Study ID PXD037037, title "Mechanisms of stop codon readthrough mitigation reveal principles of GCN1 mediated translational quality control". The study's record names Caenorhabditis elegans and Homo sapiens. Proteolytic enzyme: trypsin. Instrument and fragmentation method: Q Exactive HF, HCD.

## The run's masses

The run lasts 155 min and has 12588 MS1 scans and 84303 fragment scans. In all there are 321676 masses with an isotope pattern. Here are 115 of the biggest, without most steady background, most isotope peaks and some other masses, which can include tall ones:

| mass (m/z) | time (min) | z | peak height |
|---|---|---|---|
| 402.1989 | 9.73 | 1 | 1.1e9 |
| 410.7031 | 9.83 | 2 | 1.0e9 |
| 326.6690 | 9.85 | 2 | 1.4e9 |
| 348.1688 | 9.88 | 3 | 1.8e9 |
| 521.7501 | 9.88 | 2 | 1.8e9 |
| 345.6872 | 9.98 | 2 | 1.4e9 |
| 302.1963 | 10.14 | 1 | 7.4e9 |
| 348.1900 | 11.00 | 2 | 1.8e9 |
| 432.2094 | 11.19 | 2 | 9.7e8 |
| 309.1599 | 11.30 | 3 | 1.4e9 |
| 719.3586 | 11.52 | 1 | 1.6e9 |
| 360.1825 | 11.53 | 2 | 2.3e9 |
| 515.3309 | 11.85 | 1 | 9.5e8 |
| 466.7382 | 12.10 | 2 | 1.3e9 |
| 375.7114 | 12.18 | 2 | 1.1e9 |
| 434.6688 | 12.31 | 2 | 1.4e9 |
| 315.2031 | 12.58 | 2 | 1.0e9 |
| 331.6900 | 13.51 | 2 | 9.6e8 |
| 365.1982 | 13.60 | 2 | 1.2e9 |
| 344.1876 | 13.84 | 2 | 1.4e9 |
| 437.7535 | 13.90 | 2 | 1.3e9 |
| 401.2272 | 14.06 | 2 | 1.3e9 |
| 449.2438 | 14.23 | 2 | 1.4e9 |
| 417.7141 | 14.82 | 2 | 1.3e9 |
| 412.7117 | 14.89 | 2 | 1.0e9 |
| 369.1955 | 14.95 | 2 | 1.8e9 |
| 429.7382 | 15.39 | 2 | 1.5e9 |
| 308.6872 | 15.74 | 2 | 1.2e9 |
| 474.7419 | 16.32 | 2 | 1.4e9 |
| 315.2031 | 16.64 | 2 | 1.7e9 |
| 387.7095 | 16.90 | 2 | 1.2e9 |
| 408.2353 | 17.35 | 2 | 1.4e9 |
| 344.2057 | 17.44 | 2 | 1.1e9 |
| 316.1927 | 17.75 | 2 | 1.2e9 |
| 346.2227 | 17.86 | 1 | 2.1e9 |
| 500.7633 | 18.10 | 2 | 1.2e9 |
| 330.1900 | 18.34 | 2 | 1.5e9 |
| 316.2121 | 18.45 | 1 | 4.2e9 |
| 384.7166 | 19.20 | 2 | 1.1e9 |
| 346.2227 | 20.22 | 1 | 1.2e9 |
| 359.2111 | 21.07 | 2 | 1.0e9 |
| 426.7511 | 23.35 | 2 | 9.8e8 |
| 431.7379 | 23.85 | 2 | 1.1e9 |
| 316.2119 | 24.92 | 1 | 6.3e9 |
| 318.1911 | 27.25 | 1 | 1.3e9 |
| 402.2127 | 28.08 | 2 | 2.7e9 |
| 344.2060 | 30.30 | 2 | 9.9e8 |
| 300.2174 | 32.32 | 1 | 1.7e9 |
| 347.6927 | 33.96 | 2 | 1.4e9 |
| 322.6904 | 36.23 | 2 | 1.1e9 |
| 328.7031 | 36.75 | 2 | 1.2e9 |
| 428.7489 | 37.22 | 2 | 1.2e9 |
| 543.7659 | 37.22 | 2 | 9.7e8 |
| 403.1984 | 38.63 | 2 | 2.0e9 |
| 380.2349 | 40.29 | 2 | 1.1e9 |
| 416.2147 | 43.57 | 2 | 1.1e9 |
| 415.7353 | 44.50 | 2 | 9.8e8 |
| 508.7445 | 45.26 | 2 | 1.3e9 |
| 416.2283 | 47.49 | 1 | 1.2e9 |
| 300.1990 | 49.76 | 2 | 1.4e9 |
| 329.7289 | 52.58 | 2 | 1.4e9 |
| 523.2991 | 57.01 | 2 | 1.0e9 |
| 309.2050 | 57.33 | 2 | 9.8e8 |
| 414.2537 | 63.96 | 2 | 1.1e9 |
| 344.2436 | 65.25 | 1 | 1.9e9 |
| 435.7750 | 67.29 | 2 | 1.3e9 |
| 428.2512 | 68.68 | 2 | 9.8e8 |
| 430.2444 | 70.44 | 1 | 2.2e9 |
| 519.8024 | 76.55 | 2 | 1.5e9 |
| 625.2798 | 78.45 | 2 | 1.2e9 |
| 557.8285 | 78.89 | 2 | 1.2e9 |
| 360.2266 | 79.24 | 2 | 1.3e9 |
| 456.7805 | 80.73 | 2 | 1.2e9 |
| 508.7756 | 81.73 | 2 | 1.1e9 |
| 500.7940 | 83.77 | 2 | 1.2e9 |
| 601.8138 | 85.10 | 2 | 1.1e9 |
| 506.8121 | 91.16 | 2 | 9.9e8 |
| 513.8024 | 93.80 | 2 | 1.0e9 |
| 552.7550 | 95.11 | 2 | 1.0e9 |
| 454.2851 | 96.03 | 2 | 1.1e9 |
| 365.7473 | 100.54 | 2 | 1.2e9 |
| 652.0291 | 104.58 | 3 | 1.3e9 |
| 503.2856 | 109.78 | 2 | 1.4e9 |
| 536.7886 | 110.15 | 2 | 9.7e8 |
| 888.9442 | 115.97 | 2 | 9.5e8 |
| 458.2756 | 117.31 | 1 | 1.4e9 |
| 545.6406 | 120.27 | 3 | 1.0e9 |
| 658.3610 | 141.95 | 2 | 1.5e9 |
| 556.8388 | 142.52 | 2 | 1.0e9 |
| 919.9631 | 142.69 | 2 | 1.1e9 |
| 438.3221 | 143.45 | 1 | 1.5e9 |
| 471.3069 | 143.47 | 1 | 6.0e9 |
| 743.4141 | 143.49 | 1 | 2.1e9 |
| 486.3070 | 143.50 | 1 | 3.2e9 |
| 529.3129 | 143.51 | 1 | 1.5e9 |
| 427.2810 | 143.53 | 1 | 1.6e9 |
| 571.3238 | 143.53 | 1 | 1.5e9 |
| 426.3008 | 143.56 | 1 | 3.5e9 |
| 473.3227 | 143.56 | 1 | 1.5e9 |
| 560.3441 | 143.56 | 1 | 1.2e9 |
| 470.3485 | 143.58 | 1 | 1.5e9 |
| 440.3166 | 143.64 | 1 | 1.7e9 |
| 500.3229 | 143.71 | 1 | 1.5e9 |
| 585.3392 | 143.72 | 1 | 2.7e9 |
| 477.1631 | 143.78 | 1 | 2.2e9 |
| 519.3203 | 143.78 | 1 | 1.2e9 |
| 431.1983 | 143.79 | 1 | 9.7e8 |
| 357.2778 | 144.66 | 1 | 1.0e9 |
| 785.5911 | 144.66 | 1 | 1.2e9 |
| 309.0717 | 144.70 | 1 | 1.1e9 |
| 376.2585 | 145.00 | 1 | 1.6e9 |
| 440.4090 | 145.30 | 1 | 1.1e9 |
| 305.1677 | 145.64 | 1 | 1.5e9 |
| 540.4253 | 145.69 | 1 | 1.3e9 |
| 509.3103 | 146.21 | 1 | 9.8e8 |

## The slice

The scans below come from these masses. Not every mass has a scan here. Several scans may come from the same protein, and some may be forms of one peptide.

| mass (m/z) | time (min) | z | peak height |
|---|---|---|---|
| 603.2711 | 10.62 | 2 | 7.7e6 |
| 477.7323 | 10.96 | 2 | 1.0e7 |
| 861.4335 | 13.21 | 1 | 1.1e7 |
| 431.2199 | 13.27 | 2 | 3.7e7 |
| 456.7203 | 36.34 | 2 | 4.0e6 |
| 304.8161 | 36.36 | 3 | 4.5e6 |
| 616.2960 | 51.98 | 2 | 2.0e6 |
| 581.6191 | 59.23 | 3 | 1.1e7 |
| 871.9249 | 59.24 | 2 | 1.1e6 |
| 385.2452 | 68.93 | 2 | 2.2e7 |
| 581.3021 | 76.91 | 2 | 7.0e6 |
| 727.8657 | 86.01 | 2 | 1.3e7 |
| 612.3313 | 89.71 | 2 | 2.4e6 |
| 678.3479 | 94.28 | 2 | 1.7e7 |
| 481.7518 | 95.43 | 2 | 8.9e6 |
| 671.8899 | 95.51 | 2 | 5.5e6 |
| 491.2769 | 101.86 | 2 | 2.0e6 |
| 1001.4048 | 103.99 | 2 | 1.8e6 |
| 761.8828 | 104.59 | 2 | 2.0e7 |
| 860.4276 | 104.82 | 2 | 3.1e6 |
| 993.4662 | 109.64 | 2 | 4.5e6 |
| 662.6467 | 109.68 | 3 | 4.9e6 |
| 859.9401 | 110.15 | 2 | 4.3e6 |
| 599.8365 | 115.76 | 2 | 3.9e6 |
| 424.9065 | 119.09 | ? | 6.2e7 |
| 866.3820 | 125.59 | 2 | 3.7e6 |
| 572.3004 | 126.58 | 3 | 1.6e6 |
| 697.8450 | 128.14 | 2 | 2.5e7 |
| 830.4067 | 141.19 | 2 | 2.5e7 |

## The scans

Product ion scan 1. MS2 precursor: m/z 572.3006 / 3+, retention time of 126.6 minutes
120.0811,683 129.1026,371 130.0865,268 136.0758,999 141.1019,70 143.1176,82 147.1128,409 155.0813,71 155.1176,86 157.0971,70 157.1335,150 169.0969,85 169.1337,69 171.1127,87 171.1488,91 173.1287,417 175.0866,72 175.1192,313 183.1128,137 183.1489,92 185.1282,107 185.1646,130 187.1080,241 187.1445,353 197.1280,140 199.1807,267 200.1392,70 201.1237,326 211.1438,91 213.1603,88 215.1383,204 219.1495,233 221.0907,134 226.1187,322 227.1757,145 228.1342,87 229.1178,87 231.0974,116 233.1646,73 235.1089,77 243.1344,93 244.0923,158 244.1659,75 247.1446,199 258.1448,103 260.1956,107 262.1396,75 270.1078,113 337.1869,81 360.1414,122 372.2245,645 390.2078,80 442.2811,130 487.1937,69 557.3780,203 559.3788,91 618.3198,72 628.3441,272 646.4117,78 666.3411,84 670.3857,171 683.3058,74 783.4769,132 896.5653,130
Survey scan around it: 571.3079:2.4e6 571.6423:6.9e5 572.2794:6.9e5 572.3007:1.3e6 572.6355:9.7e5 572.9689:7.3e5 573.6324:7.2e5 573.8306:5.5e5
Potential peptides: {"LSDFHM[Oxidation]LLEQIPQK": "60%", "something else": "40%"}
Marked peaks: 120.0811 [immonium F] | 372.2245 [y3+] | 173.1287 [a2+] | 147.1128 [y1+] | 129.1026 [y1-H2O+] | 201.1237 [b2+] | 130.0865 [y1-NH3+] | 183.1128 [b2-H2O+] | 258.1448 [y2-NH3+] | 618.3198 [y10-NH3++] | 487.1937 [int SDFH]

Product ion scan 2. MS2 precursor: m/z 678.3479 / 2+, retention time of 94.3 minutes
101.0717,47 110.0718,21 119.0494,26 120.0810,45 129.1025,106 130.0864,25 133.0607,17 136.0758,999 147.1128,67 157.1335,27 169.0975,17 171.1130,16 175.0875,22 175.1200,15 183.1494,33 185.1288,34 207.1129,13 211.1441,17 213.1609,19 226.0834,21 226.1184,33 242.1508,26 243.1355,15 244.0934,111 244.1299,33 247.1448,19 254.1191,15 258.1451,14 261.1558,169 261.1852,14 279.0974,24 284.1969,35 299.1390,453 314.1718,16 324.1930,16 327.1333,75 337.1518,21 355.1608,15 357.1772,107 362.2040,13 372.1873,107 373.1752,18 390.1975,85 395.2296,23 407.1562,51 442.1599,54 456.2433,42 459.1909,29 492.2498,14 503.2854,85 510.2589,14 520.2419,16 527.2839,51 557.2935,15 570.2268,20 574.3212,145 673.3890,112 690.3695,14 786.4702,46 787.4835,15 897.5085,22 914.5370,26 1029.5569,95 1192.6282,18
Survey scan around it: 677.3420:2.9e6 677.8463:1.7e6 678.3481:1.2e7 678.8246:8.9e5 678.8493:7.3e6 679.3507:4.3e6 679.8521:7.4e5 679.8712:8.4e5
Potential peptides: {"YYDQLVAIENK": "99%"}
Marked peaks: 136.0758 [immonium Y] | 299.1390 [a2+] | 261.1558 [y2+] | 574.3212 [y5+] | 673.3890 [y6+] | 244.0934 [int DQ] | 372.1873 [y3-H2O+] | 357.1772 [int DQL] | 129.1025 [y1-H2O+] | 1029.5569 [y9+] | 503.2854 [y4+] | 390.1975 [y3+] | 327.1333 [b2+] | 147.1128 [y1+] | 442.1599 [b3+] | 407.1562 [int YDQ] | 101.0717 [immonium Q] | 786.4702 [y7+] | 456.2433 [int DQLV] | 284.1969 [int LVA] | 185.1288 [int AI] | 244.1299 [y2-NH3+] | 157.1335 [int AI-CO] | 242.1508 [int QL] | 914.5370 [y8+] | 130.0864 [y1-NH3+] | 279.0974 [int YD] | 897.5085 [y8-NH3+] | 570.2268 [b4+] | 213.1609 [int LV] | 373.1752 [y3-NH3+] | 1192.6282 [y10+] | 314.1718 [int AIE] | 171.1130 [int VA] | 520.2419 [int YDQL] | 243.1355 [int IE] | 557.2935 [y5-NH3+]

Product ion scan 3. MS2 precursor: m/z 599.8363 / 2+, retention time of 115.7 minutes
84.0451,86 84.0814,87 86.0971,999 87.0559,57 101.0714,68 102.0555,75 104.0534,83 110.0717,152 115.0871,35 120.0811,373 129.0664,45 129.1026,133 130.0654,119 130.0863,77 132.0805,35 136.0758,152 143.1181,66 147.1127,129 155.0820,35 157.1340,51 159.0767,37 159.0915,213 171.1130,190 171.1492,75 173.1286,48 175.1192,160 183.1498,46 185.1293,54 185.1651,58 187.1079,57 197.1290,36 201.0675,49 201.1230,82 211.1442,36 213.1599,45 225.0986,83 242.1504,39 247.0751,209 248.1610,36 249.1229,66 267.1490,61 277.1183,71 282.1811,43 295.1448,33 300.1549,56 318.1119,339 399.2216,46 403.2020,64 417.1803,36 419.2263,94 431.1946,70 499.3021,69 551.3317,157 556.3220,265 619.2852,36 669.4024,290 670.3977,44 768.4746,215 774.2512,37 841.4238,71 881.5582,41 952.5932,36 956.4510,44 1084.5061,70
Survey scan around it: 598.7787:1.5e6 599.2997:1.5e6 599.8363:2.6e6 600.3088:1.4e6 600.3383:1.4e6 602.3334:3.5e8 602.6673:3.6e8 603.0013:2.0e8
Potential peptides: {"MDAIVIGPGLGR": "99%"}
Marked peaks: 86.0971 [immonium L/I] | 318.1119 [b3+] | 669.4024 [y7+] | 556.3220 [y6+] | 768.4746 [y8+] | 247.0751 [b2+] | 171.1130 [int IG] | 175.1192 [y1+] | 104.0534 [immonium M] | 431.1946 [b4+] | 499.3021 [y5+] | 143.1181 [int IG-CO] | 403.2020 [a4+] | 185.1651 [int IV-CO] | 300.1549 [int DAI] | 185.1293 [int AI] | 157.1340 [int AI-CO] | 399.2216 [int DAIV] | 213.1599 [int IV] | 881.5582 [y9+] | 952.5932 [y10+] | 155.0820 [int GP]

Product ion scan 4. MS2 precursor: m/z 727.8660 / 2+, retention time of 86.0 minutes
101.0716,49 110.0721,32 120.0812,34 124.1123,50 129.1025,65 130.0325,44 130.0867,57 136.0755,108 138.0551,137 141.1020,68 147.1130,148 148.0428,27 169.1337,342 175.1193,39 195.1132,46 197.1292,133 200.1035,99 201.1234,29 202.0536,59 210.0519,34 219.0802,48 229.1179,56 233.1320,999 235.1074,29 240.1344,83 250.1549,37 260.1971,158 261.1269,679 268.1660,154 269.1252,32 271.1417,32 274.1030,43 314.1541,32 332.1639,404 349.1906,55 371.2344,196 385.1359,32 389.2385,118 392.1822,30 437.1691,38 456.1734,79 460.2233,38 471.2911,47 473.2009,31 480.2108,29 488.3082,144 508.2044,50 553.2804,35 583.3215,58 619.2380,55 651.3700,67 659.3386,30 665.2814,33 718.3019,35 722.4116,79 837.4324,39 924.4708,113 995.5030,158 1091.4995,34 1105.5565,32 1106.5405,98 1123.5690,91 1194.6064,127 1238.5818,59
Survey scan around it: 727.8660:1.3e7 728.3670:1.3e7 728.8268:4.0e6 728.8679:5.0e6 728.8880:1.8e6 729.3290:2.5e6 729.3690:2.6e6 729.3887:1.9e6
Potential peptides: {"M[Oxidation]LAQASDAYVELK": "99%"}
Marked peaks: 233.1320 [a2+] | 261.1269 [b2+] | 332.1639 [b3+] | 371.2344 [y3-H2O+] | 995.5030 [y9+] | 260.1971 [y2+] | 268.1660 [b3-CH4SO+] | 147.1130 [y1+] | 488.3082 [y4+] | 197.1292 [b2-CH4SO+] | 1194.6064 [y11+] | 389.2385 [y3+] | 924.4708 [y8+] | 136.0755 [immonium Y] | 200.1035 [int AQ] | 1106.5405 [y10-NH3+] | 1123.5690 [y10+] | 722.4116 [y6+] | 651.3700 [y5+] | 129.1025 [y1-H2O+] | 130.0867 [y1-NH3+] | 229.1179 [int VE] | 101.0716 [immonium Q] | 274.1030 [int ASD] | 837.4324 [y7+] | 460.2233 [b4+] | 437.1691 [int SDAY] | 553.2804 [y10-H2O++] | 314.1541 [b3-H2O+] | 271.1417 [int AQA] | 1105.5565 [y10-H2O+] | 392.1822 [int YVE] | 201.1234 [int VE-CO] | 235.1074 [int AY]

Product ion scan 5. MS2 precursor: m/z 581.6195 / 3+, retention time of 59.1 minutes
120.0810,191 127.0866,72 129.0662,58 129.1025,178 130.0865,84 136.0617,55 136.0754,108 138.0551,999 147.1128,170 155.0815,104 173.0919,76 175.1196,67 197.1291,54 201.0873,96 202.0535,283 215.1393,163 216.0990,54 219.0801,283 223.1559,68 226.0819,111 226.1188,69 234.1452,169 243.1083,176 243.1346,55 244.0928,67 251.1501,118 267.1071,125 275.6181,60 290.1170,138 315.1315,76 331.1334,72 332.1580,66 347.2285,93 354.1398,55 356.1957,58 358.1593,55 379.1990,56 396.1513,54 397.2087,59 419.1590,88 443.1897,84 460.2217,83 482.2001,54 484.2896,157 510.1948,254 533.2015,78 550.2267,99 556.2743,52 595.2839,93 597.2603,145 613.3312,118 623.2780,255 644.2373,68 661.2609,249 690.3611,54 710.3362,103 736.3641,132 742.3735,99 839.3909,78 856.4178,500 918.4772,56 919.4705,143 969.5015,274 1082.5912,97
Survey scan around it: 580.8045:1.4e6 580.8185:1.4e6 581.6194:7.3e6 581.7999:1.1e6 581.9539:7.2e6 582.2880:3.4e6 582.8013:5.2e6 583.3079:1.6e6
Potential peptides: {"AM[Oxidation]AENQLINEEHISK": "99%"}
Marked peaks: 856.4178 [y7+] | 219.0801 [b2+] | 969.5015 [y8+] | 510.1948 [int NEEH] | 661.2609 [b6+] | 129.1025 [y1-H2O+] | 147.1128 [y1+] | 234.1452 [y2+] | 484.2896 [y4+] | 597.2603 [b6-CH4SO+] | 290.1170 [b3+] | 613.3312 [y5+] | 155.0815 [b2-CH4SO+] | 742.3735 [y6+] | 1082.5912 [y9+] | 347.2285 [y3+] | 419.1590 [b4+] | 130.0865 [y1-NH3+] | 443.1897 [int AENQ] | 839.3909 [y7-NH3+] | 533.2015 [b5+] | 315.1315 [int AEN] | 226.1188 [b3-CH4SO+] | 644.2373 [b6-NH3+] | 356.1957 [int NQL] | 396.1513 [int EEH]

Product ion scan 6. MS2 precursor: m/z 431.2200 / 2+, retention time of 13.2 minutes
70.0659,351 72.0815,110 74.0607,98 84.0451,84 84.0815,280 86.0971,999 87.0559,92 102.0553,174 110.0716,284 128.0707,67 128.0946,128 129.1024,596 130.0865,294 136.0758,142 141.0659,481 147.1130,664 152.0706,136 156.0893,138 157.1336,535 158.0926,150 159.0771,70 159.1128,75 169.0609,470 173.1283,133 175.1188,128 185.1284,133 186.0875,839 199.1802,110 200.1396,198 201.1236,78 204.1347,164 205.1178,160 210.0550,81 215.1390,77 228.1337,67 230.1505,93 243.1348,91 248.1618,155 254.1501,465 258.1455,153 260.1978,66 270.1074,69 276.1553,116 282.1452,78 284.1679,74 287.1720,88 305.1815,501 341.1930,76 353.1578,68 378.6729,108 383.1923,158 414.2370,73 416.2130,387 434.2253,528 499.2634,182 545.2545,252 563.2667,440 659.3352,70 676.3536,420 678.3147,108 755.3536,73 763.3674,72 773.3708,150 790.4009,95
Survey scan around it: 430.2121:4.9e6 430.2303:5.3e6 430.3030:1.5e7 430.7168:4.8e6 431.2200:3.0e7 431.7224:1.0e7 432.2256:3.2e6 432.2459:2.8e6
Potential peptides: {"ANLEEGTK": "99%"}
Marked peaks: 86.0971 [immonium L/I] | 186.0875 [b2+] | 147.1130 [y1+] | 129.1024 [y1-H2O+] | 434.2253 [y4+] | 305.1815 [y3+] | 141.0659 [int GT-H2O] | 169.0609 [b2-NH3+] | 563.2667 [y5+] | 676.3536 [y6+] | 416.2130 [y4-H2O+] | 130.0865 [y1-NH3+] | 84.0815 [immonium K-NH3] | 545.2545 [y5-H2O+] | 200.1396 [int NL-CO] | 102.0553 [immonium E] | 248.1618 [y2+] | 158.0926 [a2+] | 773.3708 [y7-NH3+] | 74.0607 [immonium T] | 790.4009 [y7+] | 230.1505 [y2-H2O+] | 87.0559 [immonium N] | 243.1348 [int LE] | 287.1720 [y3-H2O+] | 84.0451 [immonium E-H2O] | 282.1452 [b3-NH3+] | 215.1390 [int LE-CO] | 659.3352 [y6-NH3+] | 159.0771 [int GT] | 228.1337 [int NL]

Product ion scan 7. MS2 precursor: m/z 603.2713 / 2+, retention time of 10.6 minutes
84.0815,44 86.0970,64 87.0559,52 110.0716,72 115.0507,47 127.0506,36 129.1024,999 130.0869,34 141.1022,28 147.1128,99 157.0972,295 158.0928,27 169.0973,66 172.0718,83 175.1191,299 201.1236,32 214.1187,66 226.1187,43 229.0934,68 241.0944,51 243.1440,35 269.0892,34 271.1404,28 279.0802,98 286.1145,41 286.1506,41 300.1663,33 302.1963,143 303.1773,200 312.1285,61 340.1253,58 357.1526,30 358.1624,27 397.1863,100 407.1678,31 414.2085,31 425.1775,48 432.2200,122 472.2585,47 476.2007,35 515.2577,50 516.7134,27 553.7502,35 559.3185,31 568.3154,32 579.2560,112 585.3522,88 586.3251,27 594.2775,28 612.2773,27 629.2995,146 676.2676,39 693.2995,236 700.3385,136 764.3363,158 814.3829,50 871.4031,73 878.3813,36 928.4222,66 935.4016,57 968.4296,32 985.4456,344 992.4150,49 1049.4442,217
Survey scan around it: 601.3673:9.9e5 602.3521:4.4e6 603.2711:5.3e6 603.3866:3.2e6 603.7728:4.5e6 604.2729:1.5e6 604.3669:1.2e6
Potential peptides: {"GVGGGNANM[Oxidation]EQR": "99%"}
Marked peaks: 129.1024 [a2+] | 985.4456 [y10-CH4SO+] | 175.1191 [y1+] | 157.0972 [b2+] | 693.2995 [y5+] | 1049.4442 [y10+] | 303.1773 [y2+] | 764.3363 [y6+] | 629.2995 [y5-CH4SO+] | 700.3385 [y6-CH4SO+] | 432.2200 [y3+] | 579.2560 [y4+] | 172.0718 [int GN] | 871.4031 [y8-CH4SO+] | 229.0934 [int GGN] | 214.1187 [b3+] | 928.4222 [y9-CH4SO+] | 935.4016 [y8+] | 87.0559 [immonium N] | 814.3829 [y7-CH4SO+] | 515.2577 [y4-CH4SO+] | 992.4150 [y9+] | 425.1775 [b6-NH3+] | 115.0507 [int GG] | 286.1506 [y2-NH3+] | 286.1145 [int GGGN] | 676.2676 [y5-NH3+] | 878.3813 [y7+] | 243.1440 [a4+] | 414.2085 [y3-H2O+] | 357.1526 [int GNAN] | 271.1404 [b4+] | 158.0928 [y1-NH3+] | 516.7134 [y10-NH3++]

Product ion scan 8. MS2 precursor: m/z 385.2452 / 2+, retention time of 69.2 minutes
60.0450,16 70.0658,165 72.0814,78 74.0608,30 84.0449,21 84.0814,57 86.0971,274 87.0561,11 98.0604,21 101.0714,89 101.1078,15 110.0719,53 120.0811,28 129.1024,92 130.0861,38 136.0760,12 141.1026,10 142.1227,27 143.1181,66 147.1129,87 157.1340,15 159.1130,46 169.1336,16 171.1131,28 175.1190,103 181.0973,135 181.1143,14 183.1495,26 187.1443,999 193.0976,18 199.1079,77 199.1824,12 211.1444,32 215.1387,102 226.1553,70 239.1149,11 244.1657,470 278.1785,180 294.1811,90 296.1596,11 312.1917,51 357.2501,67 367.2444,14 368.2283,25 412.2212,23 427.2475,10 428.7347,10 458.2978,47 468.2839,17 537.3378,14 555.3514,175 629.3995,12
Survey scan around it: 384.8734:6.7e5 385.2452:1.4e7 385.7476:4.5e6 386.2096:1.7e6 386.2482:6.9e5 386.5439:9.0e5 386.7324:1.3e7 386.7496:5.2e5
Potential peptides: {"TLPTLPK": "98%"}
Marked peaks: 187.1443 [a2+] | 244.1657 [y2+] | 86.0971 [immonium L/I] | 278.1785 [y5++] | 555.3514 [y5+] | 70.0658 [immonium P] | 181.0973 [int PT-H2O] | 215.1387 [b2+] | 129.1024 [y1-H2O+] | 294.1811 [b3-H2O+] | 147.1129 [y1+] | 199.1079 [int PT] | 226.1553 [y2-H2O+] | 357.2501 [y3+] | 84.0814 [immonium K-NH3] | 312.1917 [b3+] | 458.2978 [y4+] | 130.0861 [y1-NH3+] | 211.1444 [int LP] | 74.0608 [a1+] | 171.1131 [int PT-CO] | 183.1495 [int LP-CO] | 101.1078 [immonium K] | 537.3378 [y5-H2O+]

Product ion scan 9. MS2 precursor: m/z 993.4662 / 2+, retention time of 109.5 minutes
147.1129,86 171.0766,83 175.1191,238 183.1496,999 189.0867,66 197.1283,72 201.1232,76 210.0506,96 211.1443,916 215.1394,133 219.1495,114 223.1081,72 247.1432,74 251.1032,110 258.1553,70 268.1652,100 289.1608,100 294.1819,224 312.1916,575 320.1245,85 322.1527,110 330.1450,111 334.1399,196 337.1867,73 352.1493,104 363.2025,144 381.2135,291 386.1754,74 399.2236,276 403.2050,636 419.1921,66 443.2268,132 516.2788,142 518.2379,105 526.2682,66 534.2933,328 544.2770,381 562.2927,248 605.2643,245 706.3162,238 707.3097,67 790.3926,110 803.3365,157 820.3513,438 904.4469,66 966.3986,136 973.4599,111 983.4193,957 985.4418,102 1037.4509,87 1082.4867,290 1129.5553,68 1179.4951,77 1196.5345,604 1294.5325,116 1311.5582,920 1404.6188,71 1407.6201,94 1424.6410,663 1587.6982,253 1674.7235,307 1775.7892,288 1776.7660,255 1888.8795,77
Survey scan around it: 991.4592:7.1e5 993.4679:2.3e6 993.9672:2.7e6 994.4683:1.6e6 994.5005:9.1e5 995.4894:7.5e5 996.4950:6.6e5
Potential peptides: {"PLTSYIDNVYNTSDNNR": "99%"}
Marked peaks: 183.1496 [a2+] | 983.4193 [y8+] | 1311.5582 [y11+] | 211.1443 [b2+] | 1424.6410 [y12+] | 403.2050 [y3+] | 1196.5345 [y10+] | 312.1916 [b3+] | 820.3513 [y7+] | 544.2770 [b5-H2O+] | 534.2933 [a5+] | 1674.7235 [y14+] | 381.2135 [b4-H2O+] | 1082.4867 [y9+] | 1775.7892 [y15+] | 399.2236 [b4+] | 1587.6982 [y13+] | 562.2927 [b5+] | 605.2643 [y5+] | 706.3162 [y6+] | 175.1191 [y1+] | 294.1819 [b3-H2O+] | 334.1399 [int TSY-H2O] | 803.3365 [y7-NH3+] | 966.3986 [y8-NH3+] | 215.1394 [int LT] | 1294.5325 [y11-NH3+] | 790.3926 [b7+] | 251.1032 [int SY] | 518.2379 [y4+] | 352.1493 [int TSY] | 289.1608 [y2+] | 1407.6201 [y12-NH3+] | 171.0766 [int TS-H2O] | 1179.4951 [y10-NH3+] | 1888.8795 [y16+] | 386.1754 [y3-NH3+] | 223.1081 [int SY-CO] | 197.1283 [int LT-H2O] | 904.4469 [b8+] | 189.0867 [int TS]

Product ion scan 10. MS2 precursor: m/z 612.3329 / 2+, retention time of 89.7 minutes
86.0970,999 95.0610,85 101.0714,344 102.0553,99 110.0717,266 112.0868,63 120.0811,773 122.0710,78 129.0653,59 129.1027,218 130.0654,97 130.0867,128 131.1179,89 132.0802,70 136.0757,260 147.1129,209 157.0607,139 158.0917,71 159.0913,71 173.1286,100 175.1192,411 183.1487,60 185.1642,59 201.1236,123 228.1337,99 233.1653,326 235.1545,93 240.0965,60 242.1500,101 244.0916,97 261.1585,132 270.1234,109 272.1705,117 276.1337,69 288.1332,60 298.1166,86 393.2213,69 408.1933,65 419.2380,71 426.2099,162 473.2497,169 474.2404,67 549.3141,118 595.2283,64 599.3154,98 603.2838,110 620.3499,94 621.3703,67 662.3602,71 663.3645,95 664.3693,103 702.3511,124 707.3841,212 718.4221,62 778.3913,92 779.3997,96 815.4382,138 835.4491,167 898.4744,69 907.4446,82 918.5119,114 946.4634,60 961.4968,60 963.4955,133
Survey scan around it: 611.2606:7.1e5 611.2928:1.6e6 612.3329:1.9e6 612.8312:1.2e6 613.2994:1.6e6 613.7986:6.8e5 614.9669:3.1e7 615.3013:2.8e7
Potential peptides: {"LFQQSAGVFAR": "99%"}
Marked peaks: 86.0970 [immonium L/I] | 120.0811 [immonium F] | 175.1192 [y1+] | 101.0714 [immonium Q] | 233.1653 [a2+] | 707.3841 [y7+] | 473.2497 [y9-H2O++] | 835.4491 [y8+] | 963.4955 [y9+] | 261.1585 [b2+] | 549.3141 [y5+] | 228.1337 [int AGV] | 620.3499 [y6+] | 158.0917 [y1-NH3+] | 393.2213 [y3+] | 276.1337 [int FQ] | 112.0868 [immonium R-NH3] | 946.4634 [y9-NH3+] | 129.0653 [int AG]

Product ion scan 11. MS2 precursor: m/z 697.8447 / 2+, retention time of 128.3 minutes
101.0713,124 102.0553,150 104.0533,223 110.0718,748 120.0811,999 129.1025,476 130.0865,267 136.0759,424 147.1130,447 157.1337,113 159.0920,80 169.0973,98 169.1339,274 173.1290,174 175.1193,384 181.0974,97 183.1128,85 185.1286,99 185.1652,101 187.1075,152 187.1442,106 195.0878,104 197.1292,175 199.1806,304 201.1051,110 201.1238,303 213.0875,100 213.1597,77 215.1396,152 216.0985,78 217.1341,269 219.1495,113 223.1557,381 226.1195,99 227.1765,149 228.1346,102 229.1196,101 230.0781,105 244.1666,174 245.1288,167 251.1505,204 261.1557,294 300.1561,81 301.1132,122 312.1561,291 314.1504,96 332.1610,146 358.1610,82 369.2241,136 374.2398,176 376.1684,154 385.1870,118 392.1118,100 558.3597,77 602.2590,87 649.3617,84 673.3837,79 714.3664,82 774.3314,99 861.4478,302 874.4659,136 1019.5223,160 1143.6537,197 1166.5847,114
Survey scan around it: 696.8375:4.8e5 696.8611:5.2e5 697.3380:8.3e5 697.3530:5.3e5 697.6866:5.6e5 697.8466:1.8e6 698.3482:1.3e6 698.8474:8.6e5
Potential peptides: {"MPFSAPDFNQLK": "90%"}
Marked peaks: 120.0811 [immonium F] | 129.1025 [y1-H2O+] | 147.1130 [y1+] | 861.4478 [y7+] | 130.0865 [y1-NH3+] | 104.0533 [immonium M] | 1019.5223 [y9+] | 376.1684 [b3+] | 332.1610 [int PFS] | 101.0713 [immonium Q] | 1166.5847 [y10+] | 201.1051 [a2+] | 314.1504 [int PFS-H2O] | 602.2590 [int PDFNQ] | 649.3617 [y5+] | 358.1610 [b3-H2O+]

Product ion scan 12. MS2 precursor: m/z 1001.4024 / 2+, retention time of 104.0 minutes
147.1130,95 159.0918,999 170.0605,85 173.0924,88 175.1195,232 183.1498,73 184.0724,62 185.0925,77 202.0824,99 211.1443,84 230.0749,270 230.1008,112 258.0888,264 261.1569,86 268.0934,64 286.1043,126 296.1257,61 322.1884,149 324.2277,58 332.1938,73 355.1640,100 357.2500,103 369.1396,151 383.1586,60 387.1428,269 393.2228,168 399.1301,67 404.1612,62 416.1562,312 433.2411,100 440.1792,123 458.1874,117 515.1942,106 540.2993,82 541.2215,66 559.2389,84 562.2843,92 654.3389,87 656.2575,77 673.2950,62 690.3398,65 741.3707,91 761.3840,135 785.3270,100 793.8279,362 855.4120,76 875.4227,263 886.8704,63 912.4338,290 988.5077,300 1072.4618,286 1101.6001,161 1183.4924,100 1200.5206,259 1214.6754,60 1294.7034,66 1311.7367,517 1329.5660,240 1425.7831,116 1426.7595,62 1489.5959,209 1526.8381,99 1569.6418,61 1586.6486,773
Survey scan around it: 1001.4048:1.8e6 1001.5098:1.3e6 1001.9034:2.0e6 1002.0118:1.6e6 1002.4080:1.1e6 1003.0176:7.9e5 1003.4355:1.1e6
Potential peptides: {"NDWPC[Carbamidomethyl]EQC[Carbamidomethyl]GNSNFAFR": "99%"}
Marked peaks: 159.0918 [immonium W] | 1586.6486 [y13+] | 793.8279 [y13++] | 416.1562 [b3+] | 912.4338 [y8+] | 1072.4618 [y9+] | 230.0749 [b2+] | 258.0888 [int PC[Carbamidomethyl]] | 1200.5206 [y10+] | 1329.5660 [y11+] | 175.1195 [y1+] | 1489.5959 [y12+] | 393.2228 [y3+] | 322.1884 [y2+] | 515.1942 [int PC[Carbamidomethyl]EQ] | 1183.4924 [y10-NH3+] | 202.0824 [a2+] | 741.3707 [y6+] | 654.3389 [y5+] | 540.2993 [y4+] | 855.4120 [y7+] | 399.1301 [b3-NH3+] | 886.8704 [y14++] | 1569.6418 [y13-NH3+]
Likely interfering peptide: DSTTATNPLLLNAQETANK (2+, m/z 1001.51): 147.1130 [y1+] | 261.1569 [y2+] | 332.1938 [y3+] | 433.2411 [y4+] | 562.2843 [y5+] | 690.3398 [y6+] | 761.3840 [y7+] | 875.4227 [y8+] | 988.5077 [y9+] | 1214.6754 [y11+] | 1311.7367 [y12+]

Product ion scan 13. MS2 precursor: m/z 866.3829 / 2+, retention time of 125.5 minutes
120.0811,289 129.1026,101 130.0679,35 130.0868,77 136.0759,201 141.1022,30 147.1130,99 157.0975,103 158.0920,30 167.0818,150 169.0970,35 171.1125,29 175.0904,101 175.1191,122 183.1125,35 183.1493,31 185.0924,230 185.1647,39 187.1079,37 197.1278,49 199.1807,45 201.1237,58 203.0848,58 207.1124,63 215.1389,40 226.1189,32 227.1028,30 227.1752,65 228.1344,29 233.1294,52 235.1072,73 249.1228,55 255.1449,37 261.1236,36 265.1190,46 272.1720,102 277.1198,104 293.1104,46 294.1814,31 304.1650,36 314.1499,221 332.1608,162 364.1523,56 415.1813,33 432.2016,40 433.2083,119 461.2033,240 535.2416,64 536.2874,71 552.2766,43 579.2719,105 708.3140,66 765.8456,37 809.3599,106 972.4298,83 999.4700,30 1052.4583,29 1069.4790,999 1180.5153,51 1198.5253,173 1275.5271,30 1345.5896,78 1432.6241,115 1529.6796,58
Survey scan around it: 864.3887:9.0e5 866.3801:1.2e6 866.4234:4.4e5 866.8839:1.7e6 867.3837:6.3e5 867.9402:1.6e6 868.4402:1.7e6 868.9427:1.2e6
Potential peptides: {"MAPSFEPYTEFC[Carbamidomethyl]PR": "99%"}
Marked peaks: 1069.4790 [y8+] | 120.0811 [immonium F] | 461.2033 [int PSFE] | 185.0924 [int PS] | 314.1499 [int PSF-H2O] | 136.0759 [immonium Y] | 1198.5253 [y9+] | 332.1608 [int PSF] | 167.0818 [int PS-H2O] | 175.1191 [y1+] | 1432.6241 [y11+] | 809.3599 [y6+] | 579.2719 [y4+] | 277.1198 [int FE] | 157.0975 [int PS-CO] | 272.1720 [y2+] | 175.0904 [a2+] | 972.4298 [y7+] | 1345.5896 [y10+] | 235.1072 [int SF] | 708.3140 [y5+] | 535.2416 [y8++] | 207.1124 [int SF-CO] | 1529.6796 [y12+] | 203.0848 [b2+] | 364.1523 [int SFE] | 249.1228 [int FE-CO] | 233.1294 [int PY-CO] | 1180.5153 [y9-H2O+] | 265.1190 [int YT] | 432.2016 [y3+] | 255.1449 [y2-NH3+] | 261.1236 [int PY] | 169.0970 [int AP] | 415.1813 [y3-NH3+] | 141.1022 [int AP-CO] | 227.1028 [int EP] | 158.0920 [y1-NH3+] | 1052.4583 [y8-NH3+]

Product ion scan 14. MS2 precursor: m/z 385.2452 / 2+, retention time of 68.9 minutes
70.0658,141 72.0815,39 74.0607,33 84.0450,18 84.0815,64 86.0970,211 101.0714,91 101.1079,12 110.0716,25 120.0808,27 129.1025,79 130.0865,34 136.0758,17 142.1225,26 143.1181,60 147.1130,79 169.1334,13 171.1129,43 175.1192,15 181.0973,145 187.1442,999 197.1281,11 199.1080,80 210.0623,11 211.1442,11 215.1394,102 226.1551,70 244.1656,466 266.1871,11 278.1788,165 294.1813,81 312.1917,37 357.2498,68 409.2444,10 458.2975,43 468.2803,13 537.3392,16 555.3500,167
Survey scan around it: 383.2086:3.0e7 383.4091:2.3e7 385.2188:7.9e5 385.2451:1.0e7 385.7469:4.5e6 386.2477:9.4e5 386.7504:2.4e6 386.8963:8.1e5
Same precursor as scan 8 and at about the same time. The peaks in common include that scan's b2+, b3+, y1+, y2+, y3+, y4+, y5+ and y5++.
Potential peptides: {"TLPTLPK": "99%"}
Marked peaks: 187.1442 [a2+] | 244.1656 [y2+] | 86.0970 [immonium L/I] | 555.3500 [y5+] | 278.1788 [y5++] | 181.0973 [int PT-H2O] | 70.0658 [immonium P] | 215.1394 [b2+] | 294.1813 [b3-H2O+] | 199.1080 [int PT] | 147.1130 [y1+] | 129.1025 [y1-H2O+] | 226.1551 [y2-H2O+] | 357.2498 [y3+] | 84.0815 [immonium K-NH3] | 458.2975 [y4+] | 171.1129 [int PT-CO] | 312.1917 [b3+] | 130.0865 [y1-NH3+] | 74.0607 [a1+] | 537.3392 [y5-H2O+] | 101.1079 [immonium K] | 211.1442 [int LP] | 197.1281 [b2-H2O+] | 409.2444 [int PTLP]

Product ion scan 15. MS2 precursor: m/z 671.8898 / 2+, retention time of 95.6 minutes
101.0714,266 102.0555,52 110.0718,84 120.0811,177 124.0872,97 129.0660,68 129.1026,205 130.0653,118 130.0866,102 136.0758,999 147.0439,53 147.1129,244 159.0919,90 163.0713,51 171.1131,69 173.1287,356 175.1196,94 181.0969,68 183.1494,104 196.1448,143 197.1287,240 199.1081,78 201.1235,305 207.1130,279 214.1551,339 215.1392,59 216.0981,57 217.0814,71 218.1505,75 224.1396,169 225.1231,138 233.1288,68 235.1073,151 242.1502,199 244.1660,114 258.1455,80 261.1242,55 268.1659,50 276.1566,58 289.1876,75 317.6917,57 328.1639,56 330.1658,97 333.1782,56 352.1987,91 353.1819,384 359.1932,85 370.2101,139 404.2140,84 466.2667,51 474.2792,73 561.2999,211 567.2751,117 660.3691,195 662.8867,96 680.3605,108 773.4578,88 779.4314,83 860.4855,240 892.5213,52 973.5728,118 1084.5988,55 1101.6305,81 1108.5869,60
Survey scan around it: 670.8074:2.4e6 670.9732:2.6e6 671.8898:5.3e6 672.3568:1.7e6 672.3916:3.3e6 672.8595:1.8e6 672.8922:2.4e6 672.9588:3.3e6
Potential peptides: {"QLQLSIVSGQAAK": "99%"}
Marked peaks: 353.1819 [b3-NH3+] | 214.1551 [a2+] | 201.1235 [y2-NH3+] | 101.0714 [a1+] | 147.1129 [y1+] | 860.4855 [y9+] | 561.2999 [y6+] | 129.1026 [y1-H2O+] | 242.1502 [b2+] | 660.3691 [y7+] | 224.1396 [b2-H2O+] | 370.2101 [b3+] | 225.1231 [b2-NH3+] | 973.5728 [y10+] | 130.0866 [y1-NH3+] | 662.8867 [precursor-H2O++] | 352.1987 [b3-H2O+] | 773.4578 [y8+] | 1101.6305 [y11+] | 218.1505 [y2+] | 289.1876 [y3+] | 328.1639 [int GQAA] | 1084.5988 [y11-NH3+] | 466.2667 [b4-NH3+]

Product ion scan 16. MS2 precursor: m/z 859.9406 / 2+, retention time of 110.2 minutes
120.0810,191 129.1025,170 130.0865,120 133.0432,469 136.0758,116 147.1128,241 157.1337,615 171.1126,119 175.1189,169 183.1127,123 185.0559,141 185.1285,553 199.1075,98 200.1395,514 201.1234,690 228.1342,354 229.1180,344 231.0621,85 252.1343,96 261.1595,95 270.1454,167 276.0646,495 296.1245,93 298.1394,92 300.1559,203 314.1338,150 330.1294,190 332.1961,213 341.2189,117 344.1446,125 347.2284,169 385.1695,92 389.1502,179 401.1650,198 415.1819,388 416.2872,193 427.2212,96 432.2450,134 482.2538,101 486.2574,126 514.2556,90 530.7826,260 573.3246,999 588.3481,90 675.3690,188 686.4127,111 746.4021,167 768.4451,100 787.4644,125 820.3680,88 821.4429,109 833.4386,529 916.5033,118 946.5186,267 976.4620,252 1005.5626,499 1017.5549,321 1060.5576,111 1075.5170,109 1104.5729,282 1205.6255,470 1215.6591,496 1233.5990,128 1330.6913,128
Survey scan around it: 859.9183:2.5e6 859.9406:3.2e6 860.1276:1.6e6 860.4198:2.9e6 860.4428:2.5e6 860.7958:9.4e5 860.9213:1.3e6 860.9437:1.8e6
Potential peptides: {"ALDDVTSTETLPESLK": "99%"}
Marked peaks: 573.3246 [y5+] | 157.1337 [a2+] | 185.1285 [b2+] | 1205.6255 [y11+] | 415.1819 [b4+] | 1017.5549 [y9+] | 1104.5729 [y10+] | 147.1128 [y1+] | 300.1559 [b3+] | 330.1294 [int DDV] | 129.1025 [y1-H2O+] | 347.2284 [y3+] | 314.1338 [int PES] | 486.2574 [a5+] | 787.4644 [y7+] | 344.1446 [int LDD] | 130.0865 [y1-NH3+] | 916.5033 [y8+] | 686.4127 [y6+] | 427.2212 [int LPES] | 296.1245 [int PES-H2O] | 514.2556 [b5+]

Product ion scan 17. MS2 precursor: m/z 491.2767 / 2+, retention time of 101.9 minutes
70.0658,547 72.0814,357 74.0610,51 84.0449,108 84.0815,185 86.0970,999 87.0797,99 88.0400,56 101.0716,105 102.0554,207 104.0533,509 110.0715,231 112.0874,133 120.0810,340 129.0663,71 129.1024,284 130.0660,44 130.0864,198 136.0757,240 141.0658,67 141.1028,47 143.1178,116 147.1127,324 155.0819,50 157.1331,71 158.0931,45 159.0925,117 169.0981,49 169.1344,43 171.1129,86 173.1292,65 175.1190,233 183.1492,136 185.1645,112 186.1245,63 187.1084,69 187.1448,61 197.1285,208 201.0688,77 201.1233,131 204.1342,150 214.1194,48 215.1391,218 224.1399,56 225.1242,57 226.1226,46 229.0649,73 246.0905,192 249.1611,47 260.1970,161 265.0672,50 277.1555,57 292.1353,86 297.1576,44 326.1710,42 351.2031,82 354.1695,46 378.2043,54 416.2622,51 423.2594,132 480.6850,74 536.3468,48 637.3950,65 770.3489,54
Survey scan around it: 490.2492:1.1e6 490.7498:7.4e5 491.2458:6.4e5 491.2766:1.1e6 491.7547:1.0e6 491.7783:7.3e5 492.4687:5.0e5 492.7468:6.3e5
Potential peptides: {"MNVTIYLK": "99%"}
Marked peaks: 86.0970 [immonium L/I] | 104.0533 [immonium M] | 72.0814 [immonium V] | 147.1127 [y1+] | 129.1024 [y1-H2O+] | 136.0757 [immonium Y] | 130.0864 [y1-NH3+] | 246.0905 [b2+] | 84.0815 [immonium K-NH3] | 260.1970 [y2+] | 423.2594 [y3+] | 229.0649 [b2-NH3+] | 637.3950 [y5+] | 378.2043 [int TIY] | 74.0610 [immonium T] | 536.3468 [y4+]

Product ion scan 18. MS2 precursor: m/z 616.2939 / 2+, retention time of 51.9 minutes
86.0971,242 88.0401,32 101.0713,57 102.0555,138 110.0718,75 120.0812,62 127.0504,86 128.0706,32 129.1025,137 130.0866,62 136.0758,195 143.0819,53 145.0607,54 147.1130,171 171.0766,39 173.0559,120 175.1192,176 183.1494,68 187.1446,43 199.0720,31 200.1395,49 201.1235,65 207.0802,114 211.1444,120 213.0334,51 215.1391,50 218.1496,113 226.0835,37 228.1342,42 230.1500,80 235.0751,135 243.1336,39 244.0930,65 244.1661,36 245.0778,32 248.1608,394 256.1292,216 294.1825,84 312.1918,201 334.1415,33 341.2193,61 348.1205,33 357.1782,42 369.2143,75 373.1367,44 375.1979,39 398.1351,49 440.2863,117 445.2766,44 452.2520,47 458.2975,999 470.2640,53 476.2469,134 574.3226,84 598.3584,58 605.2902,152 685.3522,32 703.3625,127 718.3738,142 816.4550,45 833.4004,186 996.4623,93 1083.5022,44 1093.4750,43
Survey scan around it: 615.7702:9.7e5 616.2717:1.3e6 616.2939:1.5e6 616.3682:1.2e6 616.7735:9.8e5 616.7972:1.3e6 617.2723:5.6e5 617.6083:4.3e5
Potential peptides: {"GDENLEENIAK": "99%"}
Marked peaks: 86.0971 [immonium L/I] | 147.1130 [y1+] | 102.0555 [immonium E] | 129.1025 [y1-H2O+] | 703.3625 [y6+] | 173.0559 [b2+] | 218.1496 [y2+] | 574.3226 [y5+] | 201.1235 [y2-NH3+] | 130.0866 [y1-NH3+] | 145.0607 [a2+] | 200.1395 [y2-H2O+] | 398.1351 [b4-H2O+] | 816.4550 [y7+] | 445.2766 [y4+] | 685.3522 [y6-H2O+] | 88.0401 [immonium D]
Likely interfering peptide: M[Oxidation]SYDLETAER (2+, m/z 615.77): 175.1192 [y1+] | 235.0751 [b2+] | 375.1979 [y3+] | 476.2469 [y4+] | 605.2902 [y5+] | 718.3738 [y6+] | 833.4004 [y7+] | 996.4623 [y8+] | 1083.5022 [y9+]

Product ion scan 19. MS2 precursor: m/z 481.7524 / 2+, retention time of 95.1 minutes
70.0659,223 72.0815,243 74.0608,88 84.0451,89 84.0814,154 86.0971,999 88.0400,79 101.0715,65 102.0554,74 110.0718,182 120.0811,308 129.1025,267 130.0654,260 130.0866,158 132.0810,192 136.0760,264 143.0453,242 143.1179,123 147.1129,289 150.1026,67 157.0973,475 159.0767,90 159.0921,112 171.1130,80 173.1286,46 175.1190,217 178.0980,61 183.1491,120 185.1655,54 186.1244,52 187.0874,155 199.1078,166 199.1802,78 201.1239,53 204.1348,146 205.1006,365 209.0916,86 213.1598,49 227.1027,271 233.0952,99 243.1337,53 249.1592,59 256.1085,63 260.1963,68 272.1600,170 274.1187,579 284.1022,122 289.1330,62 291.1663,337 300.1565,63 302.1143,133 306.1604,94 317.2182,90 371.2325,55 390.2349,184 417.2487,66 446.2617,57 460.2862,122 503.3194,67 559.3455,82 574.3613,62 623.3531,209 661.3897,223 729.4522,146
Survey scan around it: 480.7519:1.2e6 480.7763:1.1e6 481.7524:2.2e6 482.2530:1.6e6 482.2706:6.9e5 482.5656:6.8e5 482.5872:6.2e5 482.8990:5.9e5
Potential peptides: {"DWSAIVSGK": "99%"}
Marked peaks: 86.0971 [immonium L/I] | 274.1187 [a2+] | 291.1663 [y3+] | 147.1129 [y1+] | 129.1025 [y1-H2O+] | 72.0815 [immonium V] | 661.3897 [y7+] | 390.2349 [y4+] | 272.1600 [int SAI] | 130.0866 [y1-NH3+] | 84.0814 [immonium K-NH3] | 204.1348 [y2+] | 302.1143 [b2+] | 284.1022 [b2-H2O+] | 159.0921 [immonium W] | 88.0400 [a1+] | 503.3194 [y5+] | 574.3613 [y6+] | 371.2325 [int SAIV] | 186.1244 [y2-H2O+]

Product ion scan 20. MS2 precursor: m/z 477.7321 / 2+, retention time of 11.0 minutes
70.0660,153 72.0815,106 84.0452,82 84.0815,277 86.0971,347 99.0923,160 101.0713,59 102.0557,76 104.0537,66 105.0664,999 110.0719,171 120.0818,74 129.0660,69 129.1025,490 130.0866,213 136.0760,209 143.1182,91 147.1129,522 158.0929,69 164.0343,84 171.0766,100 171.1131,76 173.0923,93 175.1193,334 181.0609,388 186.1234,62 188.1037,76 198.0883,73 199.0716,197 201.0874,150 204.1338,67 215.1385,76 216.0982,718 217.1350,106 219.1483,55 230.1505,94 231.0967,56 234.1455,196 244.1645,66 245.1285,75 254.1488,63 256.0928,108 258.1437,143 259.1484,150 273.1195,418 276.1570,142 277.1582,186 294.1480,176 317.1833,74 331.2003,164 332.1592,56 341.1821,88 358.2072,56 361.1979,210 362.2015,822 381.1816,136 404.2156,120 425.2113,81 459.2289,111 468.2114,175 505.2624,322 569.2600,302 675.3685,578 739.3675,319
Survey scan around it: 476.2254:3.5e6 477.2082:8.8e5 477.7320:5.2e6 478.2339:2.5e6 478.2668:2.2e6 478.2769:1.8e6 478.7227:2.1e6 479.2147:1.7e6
Potential peptides: {"SQGITSSM[Oxidation]K": "99%"}
Marked peaks: 216.0982 [b2+] | 675.3685 [y7-CH4SO+] | 147.1129 [y1+] | 129.1025 [y1-H2O+] | 273.1195 [b3+] | 86.0971 [immonium L/I] | 505.2624 [y5-CH4SO+] | 739.3675 [y7+] | 569.2600 [y5+] | 84.0815 [immonium K-NH3] | 130.0866 [y1-NH3+] | 199.0716 [b2-NH3+] | 294.1480 [y2+] | 468.2114 [y4+] | 381.1816 [y3+] | 404.2156 [y4-CH4SO+] | 256.0928 [b3-NH3+] | 230.1505 [y2-CH4SO+] | 84.0452 [immonium Q-NH3] | 425.2113 [y8-H2O++] | 188.1037 [a2+] | 317.1833 [y3-CH4SO+] | 198.0883 [b2-H2O+] | 104.0537 [immonium M] | 101.0713 [immonium Q]

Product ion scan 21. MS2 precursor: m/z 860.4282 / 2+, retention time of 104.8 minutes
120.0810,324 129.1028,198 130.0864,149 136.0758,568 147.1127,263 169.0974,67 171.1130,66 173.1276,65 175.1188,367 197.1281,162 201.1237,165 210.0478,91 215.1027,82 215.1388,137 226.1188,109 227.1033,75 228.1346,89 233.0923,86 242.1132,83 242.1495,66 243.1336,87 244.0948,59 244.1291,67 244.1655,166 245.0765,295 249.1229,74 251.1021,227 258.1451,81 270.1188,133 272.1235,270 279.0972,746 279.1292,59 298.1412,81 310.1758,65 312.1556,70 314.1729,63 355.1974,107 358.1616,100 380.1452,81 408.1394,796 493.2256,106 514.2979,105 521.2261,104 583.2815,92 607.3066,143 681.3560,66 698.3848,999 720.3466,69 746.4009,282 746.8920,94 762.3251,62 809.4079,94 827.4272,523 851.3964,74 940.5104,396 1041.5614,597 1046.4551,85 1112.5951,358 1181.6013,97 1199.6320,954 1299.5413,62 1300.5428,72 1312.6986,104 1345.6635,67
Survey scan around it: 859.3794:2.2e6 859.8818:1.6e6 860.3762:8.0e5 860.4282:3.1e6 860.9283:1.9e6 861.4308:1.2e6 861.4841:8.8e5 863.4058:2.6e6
Potential peptides: {"YDEISATIEPSPIER": "99%"}
Marked peaks: 698.3848 [y6+] | 1199.6320 [y11+] | 408.1394 [b3+] | 279.0972 [b2+] | 1041.5614 [y9+] | 136.0758 [immonium Y] | 827.4272 [y7+] | 940.5104 [y8+] | 175.1188 [y1+] | 1112.5951 [y10+] | 245.0765 [int DE] | 251.1021 [a2+] | 201.1237 [int IS] | 197.1281 [int TI-H2O] | 215.1388 [int TI] | 493.2256 [a4+] | 514.2979 [y4+] | 521.2261 [b4+] | 1312.6986 [y12+] | 358.1616 [int DEI] | 809.4079 [y7-H2O+] | 243.1336 [int EI] | 380.1452 [a3+] | 227.1033 [int EP] | 681.3560 [y6-NH3+] | 173.1276 [int IS-CO] | 762.3251 [b7-H2O+]

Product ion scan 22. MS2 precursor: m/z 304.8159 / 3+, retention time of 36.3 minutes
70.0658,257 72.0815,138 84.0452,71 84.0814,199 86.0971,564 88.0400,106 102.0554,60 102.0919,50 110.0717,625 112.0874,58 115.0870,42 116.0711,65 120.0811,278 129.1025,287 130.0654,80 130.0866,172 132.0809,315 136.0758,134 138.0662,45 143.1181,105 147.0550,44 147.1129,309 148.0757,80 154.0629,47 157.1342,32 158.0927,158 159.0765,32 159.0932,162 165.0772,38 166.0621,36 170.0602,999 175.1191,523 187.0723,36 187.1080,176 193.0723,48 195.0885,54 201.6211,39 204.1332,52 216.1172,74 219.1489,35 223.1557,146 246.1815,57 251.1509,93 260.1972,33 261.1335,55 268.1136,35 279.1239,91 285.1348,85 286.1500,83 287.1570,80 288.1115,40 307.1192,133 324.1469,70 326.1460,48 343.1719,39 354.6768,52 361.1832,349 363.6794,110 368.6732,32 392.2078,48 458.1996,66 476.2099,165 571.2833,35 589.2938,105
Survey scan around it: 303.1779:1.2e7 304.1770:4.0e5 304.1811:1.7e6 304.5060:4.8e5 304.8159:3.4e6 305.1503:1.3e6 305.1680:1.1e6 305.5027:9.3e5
Potential peptides: {"WHLDGER": "99%"}
Marked peaks: 110.0717 [immonium H] | 86.0971 [immonium L/I] | 175.1191 [y1+] | 361.1832 [y3+] | 476.2099 [y4+] | 159.0932 [immonium W] | 158.0927 [y1-NH3+] | 363.6794 [y6++] | 88.0400 [immonium D] | 589.2938 [y5+] | 286.1500 [y2-H2O+] | 84.0452 [immonium E-H2O] | 324.1469 [b2+] | 458.1996 [y4-H2O+] | 102.0554 [immonium E] | 112.0874 [immonium R-NH3] | 354.6768 [y6-H2O++] | 343.1719 [y3-H2O+] | 571.2833 [y5-H2O+]

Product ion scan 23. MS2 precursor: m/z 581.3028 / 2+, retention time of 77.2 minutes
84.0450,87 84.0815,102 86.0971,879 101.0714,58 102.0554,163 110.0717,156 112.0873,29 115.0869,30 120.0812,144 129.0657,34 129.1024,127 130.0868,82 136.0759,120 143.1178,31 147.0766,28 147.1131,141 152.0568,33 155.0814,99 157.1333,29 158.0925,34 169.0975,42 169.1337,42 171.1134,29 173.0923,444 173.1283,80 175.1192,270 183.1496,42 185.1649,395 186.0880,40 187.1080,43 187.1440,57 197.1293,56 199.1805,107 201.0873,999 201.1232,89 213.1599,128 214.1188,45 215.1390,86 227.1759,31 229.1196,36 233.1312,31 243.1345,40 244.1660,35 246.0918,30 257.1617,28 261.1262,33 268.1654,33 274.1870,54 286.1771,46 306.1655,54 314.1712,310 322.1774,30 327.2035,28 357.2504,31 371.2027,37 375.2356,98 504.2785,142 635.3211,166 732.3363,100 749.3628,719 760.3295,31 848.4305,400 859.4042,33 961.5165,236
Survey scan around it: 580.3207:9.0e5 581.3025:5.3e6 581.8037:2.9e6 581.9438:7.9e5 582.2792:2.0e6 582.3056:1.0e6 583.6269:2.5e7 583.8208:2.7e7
Potential peptides: {"AELVNMETVR": "99%"}
Marked peaks: 201.0873 [b2+] | 86.0971 [immonium L/I] | 749.3628 [y6+] | 173.0923 [a2+] | 848.4305 [y7+] | 185.1649 [int LV-CO] | 314.1712 [b3+] | 175.1192 [y1+] | 961.5165 [y8+] | 635.3211 [y5+] | 102.0554 [immonium E] | 504.2785 [y4+] | 213.1599 [int LV] | 732.3363 [y6-NH3+] | 375.2356 [y3+] | 201.1232 [int TV] | 84.0450 [immonium E-H2O] | 215.1390 [int EL-CO] | 173.1283 [int TV-CO] | 274.1870 [y2+] | 286.1771 [a3+] | 214.1188 [int VN] | 243.1345 [int EL] | 158.0925 [y1-NH3+] | 246.0918 [int NM] | 112.0873 [immonium R-NH3] | 327.2035 [int LVN] | 257.1617 [y2-NH3+]

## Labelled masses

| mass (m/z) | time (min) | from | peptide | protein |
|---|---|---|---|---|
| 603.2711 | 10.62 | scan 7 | GVGGGNANM[Oxidation]EQR | fust-1 |
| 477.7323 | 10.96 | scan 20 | SQGITSSM[Oxidation]K | Late endosomal/lysosomal adaptor and MAPK and MTOR activator 1 (Q8WTM0) |
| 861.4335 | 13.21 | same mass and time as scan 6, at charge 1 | ANLEEGTK | alx-1 |
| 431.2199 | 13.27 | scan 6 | ANLEEGTK | alx-1 |
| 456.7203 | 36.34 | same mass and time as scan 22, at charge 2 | WHLDGER | rpn-12 |
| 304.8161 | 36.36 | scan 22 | WHLDGER | rpn-12 |
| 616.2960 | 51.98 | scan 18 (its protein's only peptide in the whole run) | GDENLEENIAK | unc-23 (rests on one peptide) |
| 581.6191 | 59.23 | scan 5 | AM[Oxidation]AENQLINEEHISK | alx-1 |
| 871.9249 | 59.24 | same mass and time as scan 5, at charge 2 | AM[Oxidation]AENQLINEEHISK | alx-1 |
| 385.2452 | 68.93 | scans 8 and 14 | TLPTLPK | alx-1 |
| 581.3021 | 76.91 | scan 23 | AELVNMETVR | alx-1 |
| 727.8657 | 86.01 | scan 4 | M[Oxidation]LAQASDAYVELK | alx-1 |
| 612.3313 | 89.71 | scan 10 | LFQQSAGVFAR | alx-1 |
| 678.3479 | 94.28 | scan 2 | YYDQLVAIENK | alx-1 |
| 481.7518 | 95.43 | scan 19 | DWSAIVSGK | alx-1 |
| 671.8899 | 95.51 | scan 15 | QLQLSIVSGQAAK | alx-1 |
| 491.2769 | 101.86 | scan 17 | MNVTIYLK | R107.2 |
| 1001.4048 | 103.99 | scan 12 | NDWPC[Carbamidomethyl]EQC[Carbamidomethyl]GNSNFAFR | fust-1 |
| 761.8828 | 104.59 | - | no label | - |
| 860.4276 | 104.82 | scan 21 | YDEISATIEPSPIER | Late endosomal/lysosomal adaptor and MAPK and MTOR activator 1 (Q8WTM0) |
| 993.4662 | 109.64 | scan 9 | PLTSYIDNVYNTSDNNR | alx-1 |
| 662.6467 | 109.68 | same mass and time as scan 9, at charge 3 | PLTSYIDNVYNTSDNNR | alx-1 |
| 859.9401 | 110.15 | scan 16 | ALDDVTSTETLPESLK | alx-1 |
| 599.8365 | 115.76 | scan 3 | MDAIVIGPGLGR | R107.2 |
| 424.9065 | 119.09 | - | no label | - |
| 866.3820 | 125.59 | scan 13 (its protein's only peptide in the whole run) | MAPSFEPYTEFC[Carbamidomethyl]PR | LITAF domain-containing protein (Q9XWW3) (rests on one peptide) |
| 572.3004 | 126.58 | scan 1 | LSDFHM[Oxidation]LLEQIPQK (uncertain) | rpn-12, if the peptide is right |
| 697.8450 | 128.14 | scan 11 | MPFSAPDFNQLK | Late endosomal/lysosomal adaptor and MAPK and MTOR activator 1 (Q8WTM0) |
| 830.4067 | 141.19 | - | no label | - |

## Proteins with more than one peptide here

- Scans 2, 4, 5, 6, 8, 9, 10, 14, 15, 16, 19 and 23: 11 peptides of Apoptosis-linked gene 2-interacting protein X 1 (alx-1, P34552). These scans cover residues 22-38, 73-83, 154-164, 245-253, 334-340, 381-390, 410-425, 593-607, 661-681 and 714-726 of its 882 residues.
- Scans 3 and 17: 2 peptides of ATP-dependent (S)-NAD(P)H-hydrate dehydratase (R107.2, P32740). These scans cover residues 88-99 and 187-194 of its 307 residues.
- Scans 7 and 12: 2 peptides of RNA-binding protein FUS (fust-1, Q18265). These scans cover residues 385-396 and 398-413 of its 448 residues.
- Scans 11, 20 and 21: 3 peptides of Late endosomal/lysosomal adaptor and MAPK and MTOR activator 1 (CELE_Y45G5AL.1, Q8WTM0). These scans cover residues 186-212 and 237-245 of its 275 residues.